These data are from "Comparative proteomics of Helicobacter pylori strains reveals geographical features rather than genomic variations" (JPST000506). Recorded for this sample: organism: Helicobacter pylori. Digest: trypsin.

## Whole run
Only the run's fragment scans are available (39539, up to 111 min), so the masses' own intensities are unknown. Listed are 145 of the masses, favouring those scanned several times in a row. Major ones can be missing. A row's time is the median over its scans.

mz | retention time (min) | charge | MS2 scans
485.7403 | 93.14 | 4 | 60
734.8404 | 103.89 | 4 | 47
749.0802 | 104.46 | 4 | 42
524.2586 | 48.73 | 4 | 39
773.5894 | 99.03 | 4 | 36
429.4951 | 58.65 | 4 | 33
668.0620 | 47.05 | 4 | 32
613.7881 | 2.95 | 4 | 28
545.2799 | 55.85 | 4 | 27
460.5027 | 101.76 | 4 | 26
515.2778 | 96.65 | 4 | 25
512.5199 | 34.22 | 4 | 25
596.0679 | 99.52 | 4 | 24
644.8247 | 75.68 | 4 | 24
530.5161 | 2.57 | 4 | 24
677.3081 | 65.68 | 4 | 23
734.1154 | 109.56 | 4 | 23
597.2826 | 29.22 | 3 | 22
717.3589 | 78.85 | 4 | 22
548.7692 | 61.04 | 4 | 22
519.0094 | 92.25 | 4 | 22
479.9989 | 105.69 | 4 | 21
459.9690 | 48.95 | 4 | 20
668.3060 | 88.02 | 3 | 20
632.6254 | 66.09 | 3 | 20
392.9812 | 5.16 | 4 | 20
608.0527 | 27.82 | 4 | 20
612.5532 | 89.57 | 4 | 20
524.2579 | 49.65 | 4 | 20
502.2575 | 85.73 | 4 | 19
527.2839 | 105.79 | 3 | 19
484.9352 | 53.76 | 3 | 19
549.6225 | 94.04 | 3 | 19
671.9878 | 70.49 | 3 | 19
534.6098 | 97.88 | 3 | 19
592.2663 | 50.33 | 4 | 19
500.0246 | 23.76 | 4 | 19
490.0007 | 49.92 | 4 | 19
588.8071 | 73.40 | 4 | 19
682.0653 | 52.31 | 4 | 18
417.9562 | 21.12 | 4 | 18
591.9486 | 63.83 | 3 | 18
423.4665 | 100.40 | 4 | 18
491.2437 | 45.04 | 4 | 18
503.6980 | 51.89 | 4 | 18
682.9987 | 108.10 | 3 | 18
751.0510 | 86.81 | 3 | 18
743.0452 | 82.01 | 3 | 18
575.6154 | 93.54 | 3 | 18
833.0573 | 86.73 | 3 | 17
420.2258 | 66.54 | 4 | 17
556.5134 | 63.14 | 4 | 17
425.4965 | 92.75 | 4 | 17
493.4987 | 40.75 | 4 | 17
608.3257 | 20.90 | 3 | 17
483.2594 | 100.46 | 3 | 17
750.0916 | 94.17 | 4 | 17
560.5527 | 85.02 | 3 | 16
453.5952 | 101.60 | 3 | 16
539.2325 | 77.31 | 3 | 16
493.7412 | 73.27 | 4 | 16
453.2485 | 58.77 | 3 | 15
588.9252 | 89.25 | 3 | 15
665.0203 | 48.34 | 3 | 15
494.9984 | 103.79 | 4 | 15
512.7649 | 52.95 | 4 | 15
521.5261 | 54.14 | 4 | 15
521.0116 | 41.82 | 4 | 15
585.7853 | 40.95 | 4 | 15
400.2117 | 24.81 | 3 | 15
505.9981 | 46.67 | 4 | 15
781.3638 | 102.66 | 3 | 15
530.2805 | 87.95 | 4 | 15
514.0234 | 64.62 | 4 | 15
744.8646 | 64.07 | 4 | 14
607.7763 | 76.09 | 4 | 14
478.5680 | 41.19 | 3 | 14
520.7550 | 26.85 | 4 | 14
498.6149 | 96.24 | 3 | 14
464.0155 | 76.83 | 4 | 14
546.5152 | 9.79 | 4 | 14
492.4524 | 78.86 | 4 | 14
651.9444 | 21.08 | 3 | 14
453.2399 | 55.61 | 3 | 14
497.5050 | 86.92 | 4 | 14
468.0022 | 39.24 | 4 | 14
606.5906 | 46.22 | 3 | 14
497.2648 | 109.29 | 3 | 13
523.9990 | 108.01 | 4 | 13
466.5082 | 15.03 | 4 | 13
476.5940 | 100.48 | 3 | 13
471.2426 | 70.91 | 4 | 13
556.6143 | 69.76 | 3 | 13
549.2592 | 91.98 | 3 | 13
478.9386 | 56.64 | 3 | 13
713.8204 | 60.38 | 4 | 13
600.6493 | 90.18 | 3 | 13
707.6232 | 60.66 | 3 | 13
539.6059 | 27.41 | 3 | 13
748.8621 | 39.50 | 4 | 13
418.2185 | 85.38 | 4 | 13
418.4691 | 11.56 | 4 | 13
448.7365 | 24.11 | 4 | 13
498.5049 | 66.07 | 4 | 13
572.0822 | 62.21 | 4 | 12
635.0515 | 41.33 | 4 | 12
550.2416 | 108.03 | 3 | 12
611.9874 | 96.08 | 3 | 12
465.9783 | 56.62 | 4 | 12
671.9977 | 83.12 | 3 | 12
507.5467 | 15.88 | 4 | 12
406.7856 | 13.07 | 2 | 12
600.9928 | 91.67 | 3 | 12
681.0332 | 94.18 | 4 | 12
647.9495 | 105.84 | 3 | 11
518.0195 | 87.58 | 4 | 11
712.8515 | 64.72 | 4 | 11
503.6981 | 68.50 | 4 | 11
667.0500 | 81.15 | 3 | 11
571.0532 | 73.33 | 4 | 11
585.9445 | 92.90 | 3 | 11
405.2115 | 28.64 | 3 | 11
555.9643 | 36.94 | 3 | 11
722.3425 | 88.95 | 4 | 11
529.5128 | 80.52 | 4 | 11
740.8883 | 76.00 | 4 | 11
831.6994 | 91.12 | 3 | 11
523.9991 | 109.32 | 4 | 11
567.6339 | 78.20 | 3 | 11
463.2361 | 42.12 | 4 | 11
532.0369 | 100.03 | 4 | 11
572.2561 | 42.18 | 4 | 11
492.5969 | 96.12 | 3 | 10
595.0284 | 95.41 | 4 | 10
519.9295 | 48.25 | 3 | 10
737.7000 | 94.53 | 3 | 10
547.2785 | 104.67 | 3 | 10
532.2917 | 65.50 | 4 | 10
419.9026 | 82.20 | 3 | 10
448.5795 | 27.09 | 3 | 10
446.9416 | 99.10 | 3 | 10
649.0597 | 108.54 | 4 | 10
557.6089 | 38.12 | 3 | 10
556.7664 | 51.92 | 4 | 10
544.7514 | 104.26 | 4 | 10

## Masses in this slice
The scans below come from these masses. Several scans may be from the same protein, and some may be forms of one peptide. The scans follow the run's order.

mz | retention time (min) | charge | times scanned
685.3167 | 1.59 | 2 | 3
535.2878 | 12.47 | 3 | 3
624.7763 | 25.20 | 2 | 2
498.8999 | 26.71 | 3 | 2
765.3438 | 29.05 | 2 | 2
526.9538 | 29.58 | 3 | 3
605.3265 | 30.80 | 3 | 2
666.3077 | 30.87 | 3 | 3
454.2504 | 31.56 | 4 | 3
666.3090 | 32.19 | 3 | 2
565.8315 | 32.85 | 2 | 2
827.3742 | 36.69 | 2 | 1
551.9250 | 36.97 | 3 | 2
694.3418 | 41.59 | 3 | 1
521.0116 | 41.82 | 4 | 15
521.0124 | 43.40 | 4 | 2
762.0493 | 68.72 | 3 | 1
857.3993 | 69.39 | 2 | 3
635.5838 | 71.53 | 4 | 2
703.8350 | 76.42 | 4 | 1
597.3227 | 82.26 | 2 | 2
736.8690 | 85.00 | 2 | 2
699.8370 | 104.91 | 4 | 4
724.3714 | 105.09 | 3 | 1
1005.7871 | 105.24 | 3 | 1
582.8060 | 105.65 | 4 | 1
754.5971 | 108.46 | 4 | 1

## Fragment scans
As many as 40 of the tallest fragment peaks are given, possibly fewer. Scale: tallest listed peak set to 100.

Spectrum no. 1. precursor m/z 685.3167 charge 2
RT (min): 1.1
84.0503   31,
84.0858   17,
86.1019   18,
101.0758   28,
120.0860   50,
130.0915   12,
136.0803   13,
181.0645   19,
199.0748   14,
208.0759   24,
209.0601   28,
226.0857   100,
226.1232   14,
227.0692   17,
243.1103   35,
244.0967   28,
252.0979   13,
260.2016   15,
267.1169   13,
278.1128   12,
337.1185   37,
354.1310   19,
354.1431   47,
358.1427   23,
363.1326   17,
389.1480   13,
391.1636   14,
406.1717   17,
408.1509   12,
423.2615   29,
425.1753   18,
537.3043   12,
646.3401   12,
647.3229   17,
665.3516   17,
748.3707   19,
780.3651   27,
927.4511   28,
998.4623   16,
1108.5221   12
Assigned peaks:
260.2016  y2
423.2615  y3
537.3043  y4
665.3516  y5
780.3651  y6
927.4511  y7
998.4623  y8
244.0967  b2
1108.5221  y9-H2O
226.0857  b2-H2O
227.0692  b2-NH3
354.1431  b3-H2O
425.1753  b4-H2O
243.1103  int(NQ)
278.1128  int(NY)
391.1636  int(FDQ)
406.1717  int(QNY)
Matches:
1. ENQAFDQNYLK | 99%
Source protein: Leucine--tRNA ligase (leuS, Q9ZJ63)

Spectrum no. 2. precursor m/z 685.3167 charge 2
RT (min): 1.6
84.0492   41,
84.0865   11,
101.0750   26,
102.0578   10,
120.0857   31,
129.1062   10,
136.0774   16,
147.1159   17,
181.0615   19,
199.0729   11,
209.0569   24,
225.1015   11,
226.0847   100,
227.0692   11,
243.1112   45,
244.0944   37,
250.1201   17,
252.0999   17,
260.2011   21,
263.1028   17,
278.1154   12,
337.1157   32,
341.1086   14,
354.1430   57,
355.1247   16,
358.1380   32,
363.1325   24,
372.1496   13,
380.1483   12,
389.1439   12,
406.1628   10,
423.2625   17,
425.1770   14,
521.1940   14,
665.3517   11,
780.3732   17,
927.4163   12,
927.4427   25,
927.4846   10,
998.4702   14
The same precursor as scan 1. Recurring here: scan 1's b2, y2, y3, y5, y6, y7 and y8.
Assigned peaks:
147.1159  y1
260.2011  y2
423.2625  y3
665.3517  y5
780.3732  y6
927.4427  y7
998.4702  y8
244.0944  b2
372.1496  b3
226.0847  b2-H2O
227.0692  b2-NH3
354.1430  b3-H2O
355.1247  b3-NH3
425.1770  b4-H2O
102.0578  a1
243.1112  int(NQ)
250.1201  int(NY-CO)
263.1028  int(FD)
278.1154  int(NY)
358.1380  int(DQN)
521.1940  int(DQNY)
136.0774  immonium Y
Matches:
1. ENQAFDQNYLK | 99%
Source protein: Leucine--tRNA ligase (leuS, Q9ZJ63)

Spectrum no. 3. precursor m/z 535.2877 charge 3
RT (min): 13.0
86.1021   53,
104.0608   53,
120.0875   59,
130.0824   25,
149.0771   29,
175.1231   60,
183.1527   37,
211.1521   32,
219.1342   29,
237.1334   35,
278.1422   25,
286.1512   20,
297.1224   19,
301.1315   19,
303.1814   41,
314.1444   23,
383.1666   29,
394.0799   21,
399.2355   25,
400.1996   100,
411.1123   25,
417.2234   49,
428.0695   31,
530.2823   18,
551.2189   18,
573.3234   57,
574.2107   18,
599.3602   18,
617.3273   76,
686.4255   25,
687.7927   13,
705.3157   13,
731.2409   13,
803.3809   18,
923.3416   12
Assigned peaks: no ion series assigned
Matches: unknown

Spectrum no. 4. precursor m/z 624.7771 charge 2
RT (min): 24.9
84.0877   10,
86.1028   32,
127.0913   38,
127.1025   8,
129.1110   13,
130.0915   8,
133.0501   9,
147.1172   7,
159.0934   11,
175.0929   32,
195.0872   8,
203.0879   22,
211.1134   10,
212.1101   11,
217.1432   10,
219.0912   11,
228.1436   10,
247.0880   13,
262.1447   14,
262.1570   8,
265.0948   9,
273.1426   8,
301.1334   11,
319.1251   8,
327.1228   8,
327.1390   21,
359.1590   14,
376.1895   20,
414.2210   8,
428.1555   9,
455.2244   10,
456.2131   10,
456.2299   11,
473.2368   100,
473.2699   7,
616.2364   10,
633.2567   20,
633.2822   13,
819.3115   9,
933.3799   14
Assigned peaks:
147.1172  y1
262.1447  y2
376.1895  y3
473.2368  y4
633.2567  y5
933.3799  y7
203.0879  b2
130.0915  y1-NH3
359.1590  y3-NH3
455.2244  y4-H2O
456.2131  y4-NH3
616.2364  y5-NH3
175.0929  a2
212.1101  int(PN)
273.1426  int(NW-CO)
301.1334  int(NW)
327.1390  int(PND)
414.2210  int(LNW)
159.0934  immonium W
Matches:
1. AMLNWC[+57.0215]PNDK | 99%
Source protein: Leucine--tRNA ligase (leuS, Q9ZJ63)

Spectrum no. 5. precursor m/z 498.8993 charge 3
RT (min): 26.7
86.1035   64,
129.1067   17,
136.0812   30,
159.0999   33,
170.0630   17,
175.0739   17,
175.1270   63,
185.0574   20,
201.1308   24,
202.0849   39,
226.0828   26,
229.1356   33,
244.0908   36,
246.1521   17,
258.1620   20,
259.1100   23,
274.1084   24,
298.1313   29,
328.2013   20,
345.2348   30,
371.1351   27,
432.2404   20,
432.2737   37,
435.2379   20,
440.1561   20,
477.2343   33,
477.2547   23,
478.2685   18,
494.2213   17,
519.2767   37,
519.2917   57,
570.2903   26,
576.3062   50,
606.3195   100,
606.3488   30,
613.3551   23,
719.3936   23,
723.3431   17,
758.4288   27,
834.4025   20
Assigned peaks:
246.1521  y2
345.2348  y3
432.2404  y4
519.2917  y5
606.3195  y6
719.3936  y7
834.4025  y8
202.0849  b2
259.1100  b3
229.1356  y2-NH3
328.2013  y3-NH3
185.0574  b2-NH3
Matches:
1. NSGEWSDLSSSVAR | 98%
Source protein: Leucine--tRNA ligase (leuS, Q9ZJ63)

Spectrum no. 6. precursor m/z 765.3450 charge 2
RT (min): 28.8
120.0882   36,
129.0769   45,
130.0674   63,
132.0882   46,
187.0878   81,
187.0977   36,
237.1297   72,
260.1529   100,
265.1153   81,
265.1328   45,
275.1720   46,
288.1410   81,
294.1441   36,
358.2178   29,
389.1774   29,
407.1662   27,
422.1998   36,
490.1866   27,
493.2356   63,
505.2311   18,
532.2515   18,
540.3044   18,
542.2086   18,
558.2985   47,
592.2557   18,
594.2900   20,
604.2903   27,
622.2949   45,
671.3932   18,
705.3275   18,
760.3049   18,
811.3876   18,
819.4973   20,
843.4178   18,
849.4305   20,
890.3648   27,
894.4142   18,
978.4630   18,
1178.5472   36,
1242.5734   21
Assigned peaks:
275.1720  y2
422.1998  y3
493.2356  y4
622.2949  y5
849.4305  y7
978.4630  y8
1242.5734  y10
288.1410  b2
389.1774  b3
558.2985  y5-CH4SO
604.2903  y5-H2O
Matches:
1. TWTYENIEAM[+15.9949]QK | 99%
Source protein: Leucine--tRNA ligase (leuS, Q9ZJ63)

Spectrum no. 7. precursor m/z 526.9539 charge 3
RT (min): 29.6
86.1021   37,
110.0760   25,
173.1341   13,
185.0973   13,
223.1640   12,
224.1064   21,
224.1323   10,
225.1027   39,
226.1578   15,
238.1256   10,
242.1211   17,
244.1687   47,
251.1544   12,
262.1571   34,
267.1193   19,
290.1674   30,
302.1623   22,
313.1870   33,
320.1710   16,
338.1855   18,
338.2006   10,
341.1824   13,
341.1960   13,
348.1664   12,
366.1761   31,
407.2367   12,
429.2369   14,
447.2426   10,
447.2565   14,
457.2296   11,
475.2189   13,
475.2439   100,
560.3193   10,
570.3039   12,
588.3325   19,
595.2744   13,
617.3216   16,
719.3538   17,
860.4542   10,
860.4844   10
Assigned peaks:
244.1687  y2
407.2367  y3
860.4844  y8
225.1027  b2
338.1855  b3
475.2439  b4
238.1256  b4++
588.3325  b5
226.1578  y2-H2O
320.1710  b3-H2O
457.2296  b4-H2O
110.0760  a1
447.2565  a4
341.1824  int(PSGV)
Matches:
1. HSLHLMPSGVLYPK | 99%
Source protein: Adenylosuccinate synthetase (purA, Q9ZMI1)

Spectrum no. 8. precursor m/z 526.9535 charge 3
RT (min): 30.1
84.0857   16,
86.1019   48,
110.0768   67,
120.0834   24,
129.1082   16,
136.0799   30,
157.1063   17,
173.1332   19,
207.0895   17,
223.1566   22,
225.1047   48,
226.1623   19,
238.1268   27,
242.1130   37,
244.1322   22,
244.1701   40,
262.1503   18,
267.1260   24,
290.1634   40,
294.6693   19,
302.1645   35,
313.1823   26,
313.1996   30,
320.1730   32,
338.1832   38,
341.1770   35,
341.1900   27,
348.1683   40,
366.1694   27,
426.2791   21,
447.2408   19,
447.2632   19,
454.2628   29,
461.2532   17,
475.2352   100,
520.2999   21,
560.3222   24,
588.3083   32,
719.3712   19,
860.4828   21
The same precursor as scan 7. The peaks in common include that scan's b2, b3, b4, b4++, y2 and y8.
Assigned peaks:
244.1701  y2
520.2999  y4
860.4828  y8
225.1047  b2
338.1832  b3
475.2352  b4
238.1268  b4++
588.3083  b5
294.6693  b5++
719.3712  b6
207.0895  b2-H2O
320.1730  b3-H2O
242.1130  int(PSG)
244.1322  int(SGV)
454.2628  int(PSGVL)
Matches:
1. HSLHLMPSGVLYPK | 99%
Source protein: Adenylosuccinate synthetase (purA, Q9ZMI1)

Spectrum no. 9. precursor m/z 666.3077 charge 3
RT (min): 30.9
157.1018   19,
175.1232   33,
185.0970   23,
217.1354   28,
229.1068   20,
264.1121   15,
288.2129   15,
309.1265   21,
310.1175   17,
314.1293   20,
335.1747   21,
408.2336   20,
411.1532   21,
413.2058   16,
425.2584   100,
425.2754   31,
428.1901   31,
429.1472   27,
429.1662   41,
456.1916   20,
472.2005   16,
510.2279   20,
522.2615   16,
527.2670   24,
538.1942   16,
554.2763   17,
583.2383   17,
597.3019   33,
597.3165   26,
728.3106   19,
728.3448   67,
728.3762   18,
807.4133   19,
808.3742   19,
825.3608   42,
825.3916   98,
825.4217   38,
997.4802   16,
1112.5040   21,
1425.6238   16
Assigned peaks:
175.1232  y1
288.2129  y2
425.2584  y3
597.3165  y5
728.3448  y6
825.3916  y7
413.2058  y7++
997.4802  y9
1112.5040  y10
1425.6238  y13
157.1018  b2
408.2336  y3-NH3
522.2615  y4-H2O
807.4133  y7-H2O
808.3742  y7-NH3
554.2763  b6-H2O
310.1175  int(GDH)
314.1293  int(PSE)
Matches:
1. VGNGPFPSEDATPMGDHLR | 99%
Source protein: a variant or close relative of Adenylosuccinate synthetase (purA, Q9ZMI1)

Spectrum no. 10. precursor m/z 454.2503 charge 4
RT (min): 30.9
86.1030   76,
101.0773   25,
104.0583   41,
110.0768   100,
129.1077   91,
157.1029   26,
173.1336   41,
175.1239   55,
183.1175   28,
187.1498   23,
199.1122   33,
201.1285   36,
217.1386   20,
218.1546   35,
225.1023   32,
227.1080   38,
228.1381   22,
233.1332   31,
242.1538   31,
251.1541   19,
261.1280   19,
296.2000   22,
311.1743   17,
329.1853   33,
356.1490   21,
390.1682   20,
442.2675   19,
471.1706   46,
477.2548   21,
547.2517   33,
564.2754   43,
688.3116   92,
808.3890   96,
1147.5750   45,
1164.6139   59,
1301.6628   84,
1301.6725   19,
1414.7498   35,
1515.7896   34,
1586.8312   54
Assigned peaks:
175.1239  y1
564.2754  y4
808.3890  y6
1164.6139  y9
1301.6725  y10
1414.7498  y11
1515.7896  y12
1586.8312  y13
228.1381  b3
547.2517  y4-NH3
1147.5750  y9-NH3
329.1853  int(GVAT)
390.1682  int(PYE)
Matches:
1. AGVATIHSLRPFPYER | 99%
Source protein: 2-oxoacid:ferredoxin oxidoreductase subunit alpha (RGC53_05220, A0A293SDE7)

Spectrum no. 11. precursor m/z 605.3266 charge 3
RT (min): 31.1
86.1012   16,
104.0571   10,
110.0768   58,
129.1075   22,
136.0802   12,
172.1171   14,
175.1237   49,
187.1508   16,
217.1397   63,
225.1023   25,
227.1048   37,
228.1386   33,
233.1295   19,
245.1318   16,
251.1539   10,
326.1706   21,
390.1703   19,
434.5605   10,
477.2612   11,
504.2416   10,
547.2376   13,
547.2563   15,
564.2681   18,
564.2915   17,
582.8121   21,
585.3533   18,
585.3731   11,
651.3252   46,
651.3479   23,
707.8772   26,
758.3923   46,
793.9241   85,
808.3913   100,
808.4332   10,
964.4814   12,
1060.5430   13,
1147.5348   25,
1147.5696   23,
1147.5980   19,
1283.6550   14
Same neutral mass as scan 10, in a different charge state and at about the same time. The peaks in common include that scan's b3, y1, y4 and y6.
Assigned peaks:
175.1237  y1
564.2681  y4
808.3913  y6
964.4814  y7
582.8121  y9++
651.3479  y10++
707.8772  y11++
758.3923  y12++
793.9241  y13++
228.1386  b3
225.1023  y3-H2O++
547.2563  y4-NH3
1060.5430  y8-NH3
1147.5980  y9-NH3
1283.6550  y10-H2O
245.1318  int(PF)
251.1539  int(IH)
390.1703  int(PYE)
Matches:
1. AGVATIHSLRPFPYER | 99%
Source protein: 2-oxoacid:ferredoxin oxidoreductase subunit alpha (RGC53_05220, A0A293SDE7)

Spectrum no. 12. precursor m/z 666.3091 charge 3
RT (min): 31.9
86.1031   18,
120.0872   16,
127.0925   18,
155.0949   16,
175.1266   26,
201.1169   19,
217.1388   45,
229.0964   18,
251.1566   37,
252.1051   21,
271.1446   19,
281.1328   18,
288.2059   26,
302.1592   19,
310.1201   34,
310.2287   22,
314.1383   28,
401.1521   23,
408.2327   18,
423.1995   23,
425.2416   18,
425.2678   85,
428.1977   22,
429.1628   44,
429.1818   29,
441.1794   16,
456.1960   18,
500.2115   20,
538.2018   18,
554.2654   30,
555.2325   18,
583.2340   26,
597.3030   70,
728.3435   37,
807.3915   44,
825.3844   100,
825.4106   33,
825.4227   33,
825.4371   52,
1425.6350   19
The same precursor as scan 9. The peaks in common include scan 9's y1, y2, y3, y5, y6, y7 and y13.
Assigned peaks:
175.1266  y1
288.2059  y2
425.2678  y3
597.3030  y5
728.3435  y6
825.4106  y7
1425.6350  y13
271.1446  b3
408.2327  y3-NH3
807.3915  y7-H2O
554.2654  b6-H2O
229.0964  int(GNG)
310.1201  int(GDH)
314.1383  int(PSE)
401.1521  int(PMGD)
423.1995  int(GDHL)
429.1628  int(PSED)
Matches:
1. VGNGPFPSEDATPMGDHLR | 90%
Source protein: a variant or close relative of Adenylosuccinate synthetase (purA, Q9ZMI1)

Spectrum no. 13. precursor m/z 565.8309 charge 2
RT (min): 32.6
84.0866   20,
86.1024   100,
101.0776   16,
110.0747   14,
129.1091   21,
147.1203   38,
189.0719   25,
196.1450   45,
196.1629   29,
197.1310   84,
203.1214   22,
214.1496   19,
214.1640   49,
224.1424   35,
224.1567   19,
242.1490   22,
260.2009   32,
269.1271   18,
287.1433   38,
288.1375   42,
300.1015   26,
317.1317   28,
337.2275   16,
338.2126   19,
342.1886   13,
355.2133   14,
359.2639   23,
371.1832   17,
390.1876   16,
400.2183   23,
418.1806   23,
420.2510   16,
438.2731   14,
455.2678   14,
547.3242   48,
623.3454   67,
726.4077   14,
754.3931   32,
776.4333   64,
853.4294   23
Assigned peaks:
359.2639  y3
547.3242  y5
776.4333  y7
242.1490  b2
438.2731  b4-H2O
623.3454  b6-H2O
754.3931  b7-H2O
288.1375  int(GMV)
317.1317  int(QGM)
400.2183  int(ITQG)
418.1806  int(TQGM)
Matches:
1. QLITQGMVLK | 99%
Source protein: Leucine--tRNA ligase (leuS, Q9ZJ63)

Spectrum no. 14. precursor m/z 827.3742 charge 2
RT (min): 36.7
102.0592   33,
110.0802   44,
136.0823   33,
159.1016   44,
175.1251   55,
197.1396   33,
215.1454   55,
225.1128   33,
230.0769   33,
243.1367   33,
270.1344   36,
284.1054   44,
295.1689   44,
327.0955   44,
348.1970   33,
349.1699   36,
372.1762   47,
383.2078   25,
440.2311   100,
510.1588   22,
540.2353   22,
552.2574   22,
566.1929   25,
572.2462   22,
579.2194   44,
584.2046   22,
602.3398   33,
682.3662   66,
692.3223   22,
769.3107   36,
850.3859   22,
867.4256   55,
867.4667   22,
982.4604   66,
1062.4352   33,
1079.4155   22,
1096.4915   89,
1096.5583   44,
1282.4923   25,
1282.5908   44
Assigned peaks:
175.1251  y1
383.2078  y3
440.2311  y4
682.3662  y6
867.4256  y8
982.4604  y9
1096.4915  y10
1282.5908  y11
243.1367  b2
372.1762  b3
552.2574  y5-NH3
850.3859  y8-NH3
540.2353  b4-H2O
769.3107  b6-H2O
215.1454  a2
230.0769  int(ND)
Matches:
1. ELEWNDNALEGAHR | 99%
Source protein: Leucine--tRNA ligase (leuS, Q9ZJ63)

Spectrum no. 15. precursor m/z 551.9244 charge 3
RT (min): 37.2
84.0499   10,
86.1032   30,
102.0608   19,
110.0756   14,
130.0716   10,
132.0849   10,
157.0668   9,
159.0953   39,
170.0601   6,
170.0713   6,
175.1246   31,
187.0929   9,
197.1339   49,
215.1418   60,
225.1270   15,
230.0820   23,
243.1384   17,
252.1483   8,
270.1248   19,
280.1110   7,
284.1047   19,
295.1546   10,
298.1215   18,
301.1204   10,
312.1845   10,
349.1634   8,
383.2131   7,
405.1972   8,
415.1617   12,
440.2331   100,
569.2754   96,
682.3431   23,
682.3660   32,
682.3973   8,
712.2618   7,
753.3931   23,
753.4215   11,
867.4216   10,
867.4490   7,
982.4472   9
The same neutral mass as scan 14, in a different charge state. Shared peaks include that scan's b2, y1, y3, y4, y6 and y9.
Assigned peaks:
175.1246  y1
312.1845  y2
383.2131  y3
440.2331  y4
569.2754  y5
682.3660  y6
753.3931  y7
867.4490  y8
982.4472  y9
243.1384  b2
295.1546  y2-NH3
225.1270  b2-H2O
215.1418  a2
415.1617  int(NDNA)
Matches:
1. ELEWNDNALEGAHR | 99%
Source protein: Leucine--tRNA ligase (leuS, Q9ZJ63)

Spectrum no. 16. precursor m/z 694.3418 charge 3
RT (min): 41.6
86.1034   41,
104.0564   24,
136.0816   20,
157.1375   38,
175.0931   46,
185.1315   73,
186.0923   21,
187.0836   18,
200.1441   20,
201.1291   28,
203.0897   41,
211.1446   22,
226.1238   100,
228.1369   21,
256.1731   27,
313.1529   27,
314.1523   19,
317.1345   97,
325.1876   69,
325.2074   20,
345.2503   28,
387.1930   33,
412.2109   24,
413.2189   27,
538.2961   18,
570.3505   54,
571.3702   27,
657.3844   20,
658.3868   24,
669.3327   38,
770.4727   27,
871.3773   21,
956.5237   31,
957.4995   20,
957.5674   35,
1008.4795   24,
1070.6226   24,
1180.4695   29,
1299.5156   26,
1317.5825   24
Assigned peaks:
538.2961  y4
669.3327  y5
871.3773  y7
1008.4795  y8
1180.4695  y10
1317.5825  y11
185.1315  b2
256.1731  b3
1299.5156  y11-H2O
157.1375  a2
325.1876  int(PLN)
Matches:
1. ALAAPLNIHGDHSDMYLSR | 90%
Source protein: 2-oxoacid:ferredoxin oxidoreductase subunit alpha (RGC53_05220, A0A293SDE7)

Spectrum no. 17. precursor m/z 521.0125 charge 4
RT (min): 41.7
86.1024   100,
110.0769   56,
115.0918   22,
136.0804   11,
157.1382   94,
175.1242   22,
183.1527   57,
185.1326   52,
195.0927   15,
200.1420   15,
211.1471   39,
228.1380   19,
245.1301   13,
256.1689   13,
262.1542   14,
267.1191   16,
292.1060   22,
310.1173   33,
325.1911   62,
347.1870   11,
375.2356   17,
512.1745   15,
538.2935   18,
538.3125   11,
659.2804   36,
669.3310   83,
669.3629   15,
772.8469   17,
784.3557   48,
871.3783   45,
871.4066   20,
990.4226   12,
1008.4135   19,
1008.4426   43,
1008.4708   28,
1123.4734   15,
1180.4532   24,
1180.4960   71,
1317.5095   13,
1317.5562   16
The same neutral mass as scan 16, in a different charge state and at about the same time. Shared peaks include that scan's b2, b3, y4, y5, y8, y10 and y11.
Assigned peaks:
175.1242  y1
262.1542  y2
375.2356  y3
538.2935  y4
669.3310  y5
784.3557  y6
871.4066  y7
1008.4708  y8
1123.4734  y9
1180.4960  y10
1317.5562  y11
659.2804  y11++
772.8469  y13++
185.1326  b2
256.1689  b3
245.1301  y2-NH3
990.4226  y8-H2O
157.1382  a2
183.1527  int(PL-CO)
200.1420  int(LN-CO)
211.1471  int(PL)
228.1380  int(LN)
310.1173  int(HGD)
325.1911  int(PLN)
Matches:
1. ALAAPLNIHGDHSDMYLSR | 99%
Source protein: 2-oxoacid:ferredoxin oxidoreductase subunit alpha (RGC53_05220, A0A293SDE7)

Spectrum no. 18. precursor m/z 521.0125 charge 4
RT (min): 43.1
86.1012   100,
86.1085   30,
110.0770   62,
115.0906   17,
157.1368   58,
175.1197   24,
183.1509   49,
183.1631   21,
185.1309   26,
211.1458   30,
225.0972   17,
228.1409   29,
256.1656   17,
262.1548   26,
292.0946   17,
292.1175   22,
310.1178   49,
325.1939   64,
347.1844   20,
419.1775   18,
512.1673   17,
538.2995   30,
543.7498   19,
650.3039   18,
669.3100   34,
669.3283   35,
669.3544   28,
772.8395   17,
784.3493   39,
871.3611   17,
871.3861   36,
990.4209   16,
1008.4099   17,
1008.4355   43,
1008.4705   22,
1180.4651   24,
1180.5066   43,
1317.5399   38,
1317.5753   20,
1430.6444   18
The same precursor as scan 17. Shared peaks include that scan's y2, y4, y5, y6, y8, y10, y11 and y13++.
Assigned peaks:
175.1197  y1
262.1548  y2
538.2995  y4
669.3283  y5
784.3493  y6
871.3861  y7
1008.4705  y8
1180.5066  y10
1317.5753  y11
1430.6444  y12
772.8395  y13++
185.1309  b2
256.1656  b3
990.4209  y8-H2O
650.3039  y11-H2O++
157.1368  a2
310.1178  int(HGD)
Matches:
1. ALAAPLNIHGDHSDMYLSR | 99%
Source protein: 2-oxoacid:ferredoxin oxidoreductase subunit alpha (RGC53_05220, A0A293SDE7)

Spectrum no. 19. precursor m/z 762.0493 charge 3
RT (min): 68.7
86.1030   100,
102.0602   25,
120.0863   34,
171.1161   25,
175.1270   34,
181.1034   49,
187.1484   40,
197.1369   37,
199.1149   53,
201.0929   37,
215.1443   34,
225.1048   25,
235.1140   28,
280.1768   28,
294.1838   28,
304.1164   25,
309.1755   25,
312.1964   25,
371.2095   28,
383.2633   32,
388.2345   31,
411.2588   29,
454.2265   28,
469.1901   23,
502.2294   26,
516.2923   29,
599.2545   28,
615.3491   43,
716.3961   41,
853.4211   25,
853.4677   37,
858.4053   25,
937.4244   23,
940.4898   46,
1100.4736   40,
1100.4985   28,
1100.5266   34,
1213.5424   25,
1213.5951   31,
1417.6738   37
Assigned peaks:
388.2345  y3
516.2923  y4
615.3491  y5
716.3961  y6
853.4677  y7
940.4898  y8
1100.5266  y9
1213.5951  y10
1417.6738  y12
937.4244  y16++
411.2588  b4
371.2095  y3-NH3
383.2633  a4
Matches:
1. VPTIVNQDGFLC[+57.0215]SHTVQNVR | 99%
Source protein: 2-oxoacid:ferredoxin oxidoreductase subunit alpha (RGC53_05220, A0A293SDE7)

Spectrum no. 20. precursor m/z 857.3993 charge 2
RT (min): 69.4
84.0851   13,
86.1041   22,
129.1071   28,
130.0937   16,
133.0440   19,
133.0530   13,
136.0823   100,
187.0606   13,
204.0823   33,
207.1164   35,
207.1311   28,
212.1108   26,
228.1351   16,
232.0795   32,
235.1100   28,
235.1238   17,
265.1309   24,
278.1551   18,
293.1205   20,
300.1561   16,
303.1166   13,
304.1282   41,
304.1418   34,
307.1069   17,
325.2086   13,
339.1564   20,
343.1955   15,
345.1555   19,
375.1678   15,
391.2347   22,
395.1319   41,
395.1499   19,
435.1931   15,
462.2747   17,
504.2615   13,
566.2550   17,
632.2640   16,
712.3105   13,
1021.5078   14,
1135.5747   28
Assigned peaks:
278.1551  y2
391.2347  y3
462.2747  y4
1021.5078  y9
1135.5747  y10
235.1100  b2
395.1319  b3
207.1164  a2
303.1166  int(AC[+57.0215]A)
343.1955  int(TQL)
345.1555  int(C[+57.0215]AL)
133.0440  immonium C(cam)
Matches:
1. YAC[+57.0215]ALNGC[+57.0215]TQLALMK | 99%
Source protein: Adenylosuccinate synthetase (purA, Q9ZMI1)

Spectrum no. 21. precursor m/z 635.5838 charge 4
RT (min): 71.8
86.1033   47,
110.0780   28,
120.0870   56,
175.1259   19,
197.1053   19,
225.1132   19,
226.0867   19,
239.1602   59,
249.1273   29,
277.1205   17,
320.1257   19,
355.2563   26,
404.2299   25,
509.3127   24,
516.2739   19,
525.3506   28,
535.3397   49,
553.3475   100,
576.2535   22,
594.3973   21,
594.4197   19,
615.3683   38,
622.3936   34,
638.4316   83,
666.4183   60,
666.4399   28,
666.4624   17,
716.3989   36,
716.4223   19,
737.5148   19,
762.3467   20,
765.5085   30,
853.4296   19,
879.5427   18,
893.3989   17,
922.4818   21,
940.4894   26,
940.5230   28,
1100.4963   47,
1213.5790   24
Relative to scan 19, the neutral mass is about 255.18 Da heavier. The peaks in common include scan 19's y6, y8 and y10. Moved by the same mass: scan 19's b4 to 666.4399 (b6 here).
Assigned peaks:
175.1259  y1
516.2739  y4
615.3683  y5
716.3989  y6
940.4894  y8
1100.4963  y9
1213.5790  y10
355.2563  b3
553.3475  b5
666.4399  b6
765.5085  b7
879.5427  b8
922.4818  y8-H2O
535.3397  b5-H2O
525.3506  a5
638.4316  a6
737.5148  a7
320.1257  int(DGF)
Matches:
1. VRVPTIVNQDGFLC[+57.0215]SHTVQNVR | 99%
Source protein: 2-oxoacid:ferredoxin oxidoreductase subunit alpha (RGC53_05220, A0A293SDE7)

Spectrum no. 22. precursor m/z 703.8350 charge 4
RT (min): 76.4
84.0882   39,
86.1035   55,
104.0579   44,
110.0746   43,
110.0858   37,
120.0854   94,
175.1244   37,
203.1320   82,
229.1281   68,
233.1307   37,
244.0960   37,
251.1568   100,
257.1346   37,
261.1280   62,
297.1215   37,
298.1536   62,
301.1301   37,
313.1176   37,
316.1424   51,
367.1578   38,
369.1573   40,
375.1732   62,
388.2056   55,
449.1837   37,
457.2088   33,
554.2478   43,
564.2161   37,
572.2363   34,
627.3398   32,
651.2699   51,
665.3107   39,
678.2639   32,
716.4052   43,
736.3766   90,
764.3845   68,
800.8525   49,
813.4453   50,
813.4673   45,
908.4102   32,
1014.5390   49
Assigned peaks:
716.4052  y7
813.4453  y8
251.1568  b2
388.2056  b3
665.3107  b5
764.3845  b6
1014.5390  b8
627.3398  y6-H2O
233.1307  b2-H2O
449.1837  int(FGM[+15.9949]P)
Matches:
1. LHHYNVLHPMGFDSFGM[+15.9949]PAENAAIK | 65%
2. LHHYNVLHPM[+15.9949]GFDSFGMPAENAAIK | 25%
Source protein: Leucine--tRNA ligase (leuS, Q9ZJ63)

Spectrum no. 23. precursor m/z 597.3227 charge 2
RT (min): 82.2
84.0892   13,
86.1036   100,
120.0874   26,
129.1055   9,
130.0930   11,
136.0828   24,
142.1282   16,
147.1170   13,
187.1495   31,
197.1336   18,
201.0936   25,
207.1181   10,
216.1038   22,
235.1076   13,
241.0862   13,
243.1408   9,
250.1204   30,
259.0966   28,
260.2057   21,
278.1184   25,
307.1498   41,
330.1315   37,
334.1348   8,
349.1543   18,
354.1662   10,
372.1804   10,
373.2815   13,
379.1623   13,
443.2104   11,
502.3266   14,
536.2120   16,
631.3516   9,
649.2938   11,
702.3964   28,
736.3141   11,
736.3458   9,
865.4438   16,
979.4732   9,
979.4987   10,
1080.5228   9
Assigned peaks:
147.1170  y1
260.2057  y2
373.2815  y3
502.3266  y4
631.3516  y5
702.3964  y6
865.4438  y7
979.4987  y8
1080.5228  y9
197.1336  b2-H2O
187.1495  a2
330.1315  int(AEE)
379.1623  int(TNY)
443.2104  int(AEEL)
Matches:
1. ITNYAEELLK | 99%
Source protein: Leucine--tRNA ligase (leuS, Q9ZJ63)

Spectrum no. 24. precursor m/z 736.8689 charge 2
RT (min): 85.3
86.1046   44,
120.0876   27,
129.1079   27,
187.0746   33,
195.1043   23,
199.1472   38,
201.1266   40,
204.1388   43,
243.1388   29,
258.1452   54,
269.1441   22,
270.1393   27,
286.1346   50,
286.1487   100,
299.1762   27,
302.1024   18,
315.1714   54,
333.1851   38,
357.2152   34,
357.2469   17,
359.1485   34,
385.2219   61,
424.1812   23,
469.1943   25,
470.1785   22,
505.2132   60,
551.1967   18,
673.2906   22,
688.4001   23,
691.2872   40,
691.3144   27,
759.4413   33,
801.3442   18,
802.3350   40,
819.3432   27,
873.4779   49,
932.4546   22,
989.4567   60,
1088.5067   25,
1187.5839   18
Assigned peaks:
204.1388  y2
333.1851  y3
505.2132  y5
691.3144  y6
819.3432  y7
932.4546  y8
989.4567  y9
1088.5067  y10
1187.5839  y11
187.0746  b2
286.1346  b3
385.2219  b4
315.1714  y3-H2O
673.2906  y6-H2O
801.3442  y7-H2O
802.3350  y7-NH3
258.1452  a3
357.2152  a4
199.1472  int(VV)
299.1762  int(GIQ)
302.1024  int(GDE)
Matches:
1. ADVVVGIQWGDEGK | 99%
Source protein: Adenylosuccinate synthetase (purA, Q9ZMI1)

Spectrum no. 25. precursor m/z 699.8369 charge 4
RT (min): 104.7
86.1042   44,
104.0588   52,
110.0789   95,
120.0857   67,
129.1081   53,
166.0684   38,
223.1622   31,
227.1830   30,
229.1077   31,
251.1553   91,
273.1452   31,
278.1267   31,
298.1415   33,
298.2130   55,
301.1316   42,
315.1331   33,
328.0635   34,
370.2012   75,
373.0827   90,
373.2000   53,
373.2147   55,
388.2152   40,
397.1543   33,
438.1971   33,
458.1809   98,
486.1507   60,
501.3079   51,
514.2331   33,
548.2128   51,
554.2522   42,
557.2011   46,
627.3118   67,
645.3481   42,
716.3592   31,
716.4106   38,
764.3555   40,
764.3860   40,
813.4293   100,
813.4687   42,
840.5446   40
Assigned peaks:
645.3481  y6
716.4106  y7
813.4293  y8
251.1553  b2
388.2152  b3
764.3860  b6
370.2012  b3-H2O
223.1622  a2
298.1415  int(PAE)
315.1331  int(AEN)
438.1971  int(HHY)
Matches:
1. LHHYNVLHPMGFDSFGMPAENAAIK | 90%
Source protein: Leucine--tRNA ligase (leuS, Q9ZJ63)

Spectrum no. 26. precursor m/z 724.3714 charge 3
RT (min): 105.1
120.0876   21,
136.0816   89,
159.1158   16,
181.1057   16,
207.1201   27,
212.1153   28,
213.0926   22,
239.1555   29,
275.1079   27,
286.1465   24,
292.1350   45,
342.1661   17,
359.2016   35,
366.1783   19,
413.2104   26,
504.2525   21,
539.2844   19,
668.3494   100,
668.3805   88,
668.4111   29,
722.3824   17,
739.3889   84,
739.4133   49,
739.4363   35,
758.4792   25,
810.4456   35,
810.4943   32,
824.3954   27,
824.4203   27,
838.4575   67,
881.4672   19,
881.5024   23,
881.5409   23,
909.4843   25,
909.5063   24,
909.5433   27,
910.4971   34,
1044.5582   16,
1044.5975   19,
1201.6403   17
Assigned peaks:
539.2844  y4
668.3494  y5
824.4203  y7
668.3805  b6
739.4133  b7
838.4575  b8
909.5063  b9
359.2016  y3-NH3
239.1555  b2-NH3
722.3824  b7-NH3
810.4943  a8
286.1465  int(DAV)
413.2104  int(PLSD)
Matches:
1. VRPLSDAVAYQFVGEYQTK | 90%
Source protein: 2-oxoacid:ferredoxin oxidoreductase subunit alpha (RGC53_05220, A0A293SDE7)

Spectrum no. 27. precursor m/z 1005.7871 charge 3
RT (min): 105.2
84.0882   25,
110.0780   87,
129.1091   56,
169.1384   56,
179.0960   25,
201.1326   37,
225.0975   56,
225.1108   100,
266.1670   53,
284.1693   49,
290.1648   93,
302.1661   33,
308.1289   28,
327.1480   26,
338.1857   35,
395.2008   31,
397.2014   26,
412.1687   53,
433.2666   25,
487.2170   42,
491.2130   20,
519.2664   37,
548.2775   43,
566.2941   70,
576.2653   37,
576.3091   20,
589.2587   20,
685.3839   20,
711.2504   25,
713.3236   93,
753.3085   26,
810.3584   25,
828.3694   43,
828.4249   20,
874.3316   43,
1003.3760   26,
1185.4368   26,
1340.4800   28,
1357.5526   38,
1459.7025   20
Assigned peaks:
284.1693  y2
576.2653  y4
713.3236  y5
1357.5526  y10
225.0975  b2
338.1857  b3
566.2941  b5
828.3694  b7
1459.7025  b13
395.2008  y3-H2O
433.2666  b4-H2O
548.2775  b5-H2O
810.3584  b7-H2O
491.2130  int(LDFD)
Matches:
1. HSLLDFDKPVSYGAQAEEEWHYEHK | 90%
Source protein: 2-oxoacid:ferredoxin oxidoreductase subunit alpha (RGC53_05220, A0A293SDE7)

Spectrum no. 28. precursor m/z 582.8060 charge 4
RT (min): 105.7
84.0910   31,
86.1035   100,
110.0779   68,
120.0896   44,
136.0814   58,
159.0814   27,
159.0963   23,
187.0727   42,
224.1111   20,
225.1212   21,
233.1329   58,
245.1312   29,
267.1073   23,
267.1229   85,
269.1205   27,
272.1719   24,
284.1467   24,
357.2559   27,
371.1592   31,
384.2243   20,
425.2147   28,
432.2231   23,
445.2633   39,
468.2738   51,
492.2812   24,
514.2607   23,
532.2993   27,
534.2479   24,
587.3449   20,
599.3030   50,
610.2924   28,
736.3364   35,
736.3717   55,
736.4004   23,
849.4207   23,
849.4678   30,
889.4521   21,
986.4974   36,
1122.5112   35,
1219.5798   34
Assigned peaks:
468.2738  y4
599.3030  y5
736.3717  y6
849.4207  y7
425.2147  y7++
1122.5112  y10
1219.5798  y11
610.2924  y11++
736.4004  b6
849.4678  b7
587.3449  b5-H2O
Matches:
1. KYILSMLPYPSGEIHMGHVR | 90%
Source protein: Leucine--tRNA ligase (leuS, Q9ZJ63)

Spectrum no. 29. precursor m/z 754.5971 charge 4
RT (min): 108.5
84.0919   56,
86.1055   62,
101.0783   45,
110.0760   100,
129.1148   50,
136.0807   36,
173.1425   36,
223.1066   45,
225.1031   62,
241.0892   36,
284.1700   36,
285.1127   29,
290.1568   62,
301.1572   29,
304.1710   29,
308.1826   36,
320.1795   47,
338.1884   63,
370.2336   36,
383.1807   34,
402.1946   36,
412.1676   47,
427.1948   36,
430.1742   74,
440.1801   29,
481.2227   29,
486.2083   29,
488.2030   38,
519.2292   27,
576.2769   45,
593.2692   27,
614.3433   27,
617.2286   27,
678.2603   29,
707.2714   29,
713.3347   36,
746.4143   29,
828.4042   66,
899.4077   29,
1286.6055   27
The same neutral mass as scan 27, at another charge, but 3 min later. Shared peaks include scan 27's b2, b3, y2 and y4.
Assigned peaks:
284.1700  y2
576.2769  y4
899.4077  y6
225.1031  b2
338.1884  b3
713.3347  b6
828.4042  b7
320.1795  b3-H2O
412.1676  int(HYE-H2O)
430.1742  int(HYE)
Matches:
1. HSLLDFDKPVSYGAQAEEEWHYEHK | 90%
Source protein: 2-oxoacid:ferredoxin oxidoreductase subunit alpha (RGC53_05220, A0A293SDE7)

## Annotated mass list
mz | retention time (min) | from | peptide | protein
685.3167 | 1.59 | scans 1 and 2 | ENQAFDQNYLK | leuS
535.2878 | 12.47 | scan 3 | unlabelled | -
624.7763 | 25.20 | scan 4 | AMLNWC[+57.0215]PNDK | leuS
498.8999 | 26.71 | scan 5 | NSGEWSDLSSSVAR | leuS
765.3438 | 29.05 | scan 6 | TWTYENIEAM[+15.9949]QK | leuS
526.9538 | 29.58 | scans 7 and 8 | HSLHLMPSGVLYPK | purA
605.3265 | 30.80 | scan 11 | AGVATIHSLRPFPYER | 2-oxoacid:ferredoxin oxidoreductase subunit alpha (A0A293SDE7)
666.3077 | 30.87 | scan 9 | VGNGPFPSEDATPMGDHLR | a variant or close relative of purA
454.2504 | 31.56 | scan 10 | AGVATIHSLRPFPYER | 2-oxoacid:ferredoxin oxidoreductase subunit alpha (A0A293SDE7)
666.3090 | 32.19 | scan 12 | VGNGPFPSEDATPMGDHLR | a variant or close relative of purA
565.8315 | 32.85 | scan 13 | QLITQGMVLK | leuS
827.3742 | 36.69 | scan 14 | ELEWNDNALEGAHR | leuS
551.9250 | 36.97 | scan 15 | ELEWNDNALEGAHR | leuS
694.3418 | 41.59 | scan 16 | ALAAPLNIHGDHSDMYLSR | 2-oxoacid:ferredoxin oxidoreductase subunit alpha (A0A293SDE7)
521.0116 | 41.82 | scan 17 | ALAAPLNIHGDHSDMYLSR | 2-oxoacid:ferredoxin oxidoreductase subunit alpha (A0A293SDE7)
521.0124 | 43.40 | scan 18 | ALAAPLNIHGDHSDMYLSR | 2-oxoacid:ferredoxin oxidoreductase subunit alpha (A0A293SDE7)
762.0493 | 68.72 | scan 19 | VPTIVNQDGFLC[+57.0215]SHTVQNVR | 2-oxoacid:ferredoxin oxidoreductase subunit alpha (A0A293SDE7)
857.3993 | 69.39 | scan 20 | YAC[+57.0215]ALNGC[+57.0215]TQLALMK | purA
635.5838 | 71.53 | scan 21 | VRVPTIVNQDGFLC[+57.0215]SHTVQNVR | 2-oxoacid:ferredoxin oxidoreductase subunit alpha (A0A293SDE7)
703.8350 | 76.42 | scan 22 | LHHYNVLHPMGFDSFGM[+15.9949]PAENAAIK (site uncertain) | leuS
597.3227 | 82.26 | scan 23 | ITNYAEELLK | leuS
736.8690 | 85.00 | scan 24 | ADVVVGIQWGDEGK | purA
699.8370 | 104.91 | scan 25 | LHHYNVLHPMGFDSFGMPAENAAIK | leuS
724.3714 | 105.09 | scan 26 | VRPLSDAVAYQFVGEYQTK | 2-oxoacid:ferredoxin oxidoreductase subunit alpha (A0A293SDE7)
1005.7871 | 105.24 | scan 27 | HSLLDFDKPVSYGAQAEEEWHYEHK | 2-oxoacid:ferredoxin oxidoreductase subunit alpha (A0A293SDE7)
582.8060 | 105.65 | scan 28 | KYILSMLPYPSGEIHMGHVR | leuS
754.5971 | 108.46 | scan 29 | HSLLDFDKPVSYGAQAEEEWHYEHK | 2-oxoacid:ferredoxin oxidoreductase subunit alpha (A0A293SDE7)

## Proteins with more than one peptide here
- Scans 1, 2, 4, 5, 6, 13, 14, 15, 22, 23, 25 and 28: 9 peptides of Leucine--tRNA ligase (leuS, Q9ZJ63). These scans cover residues 31-50, 64-88, 95-106, 150-159, 191-200, 378-391, 506-516, 559-568 and 608-621 of its 806 residues.
- Scans 7, 8, 9, 12, 20 and 24: 4 peptides of Adenylosuccinate synthetase (purA, Q9ZMI1) or of its close relatives.
- Scans 10, 11, 16, 17, 18, 19, 21, 26, 27 and 29: 6 peptides of 2-oxoacid:ferredoxin oxidoreductase subunit alpha (RGC53_05220, A0A293SDE7). These scans cover residues 116-134, 165-228 and 296-311 of its 407 residues.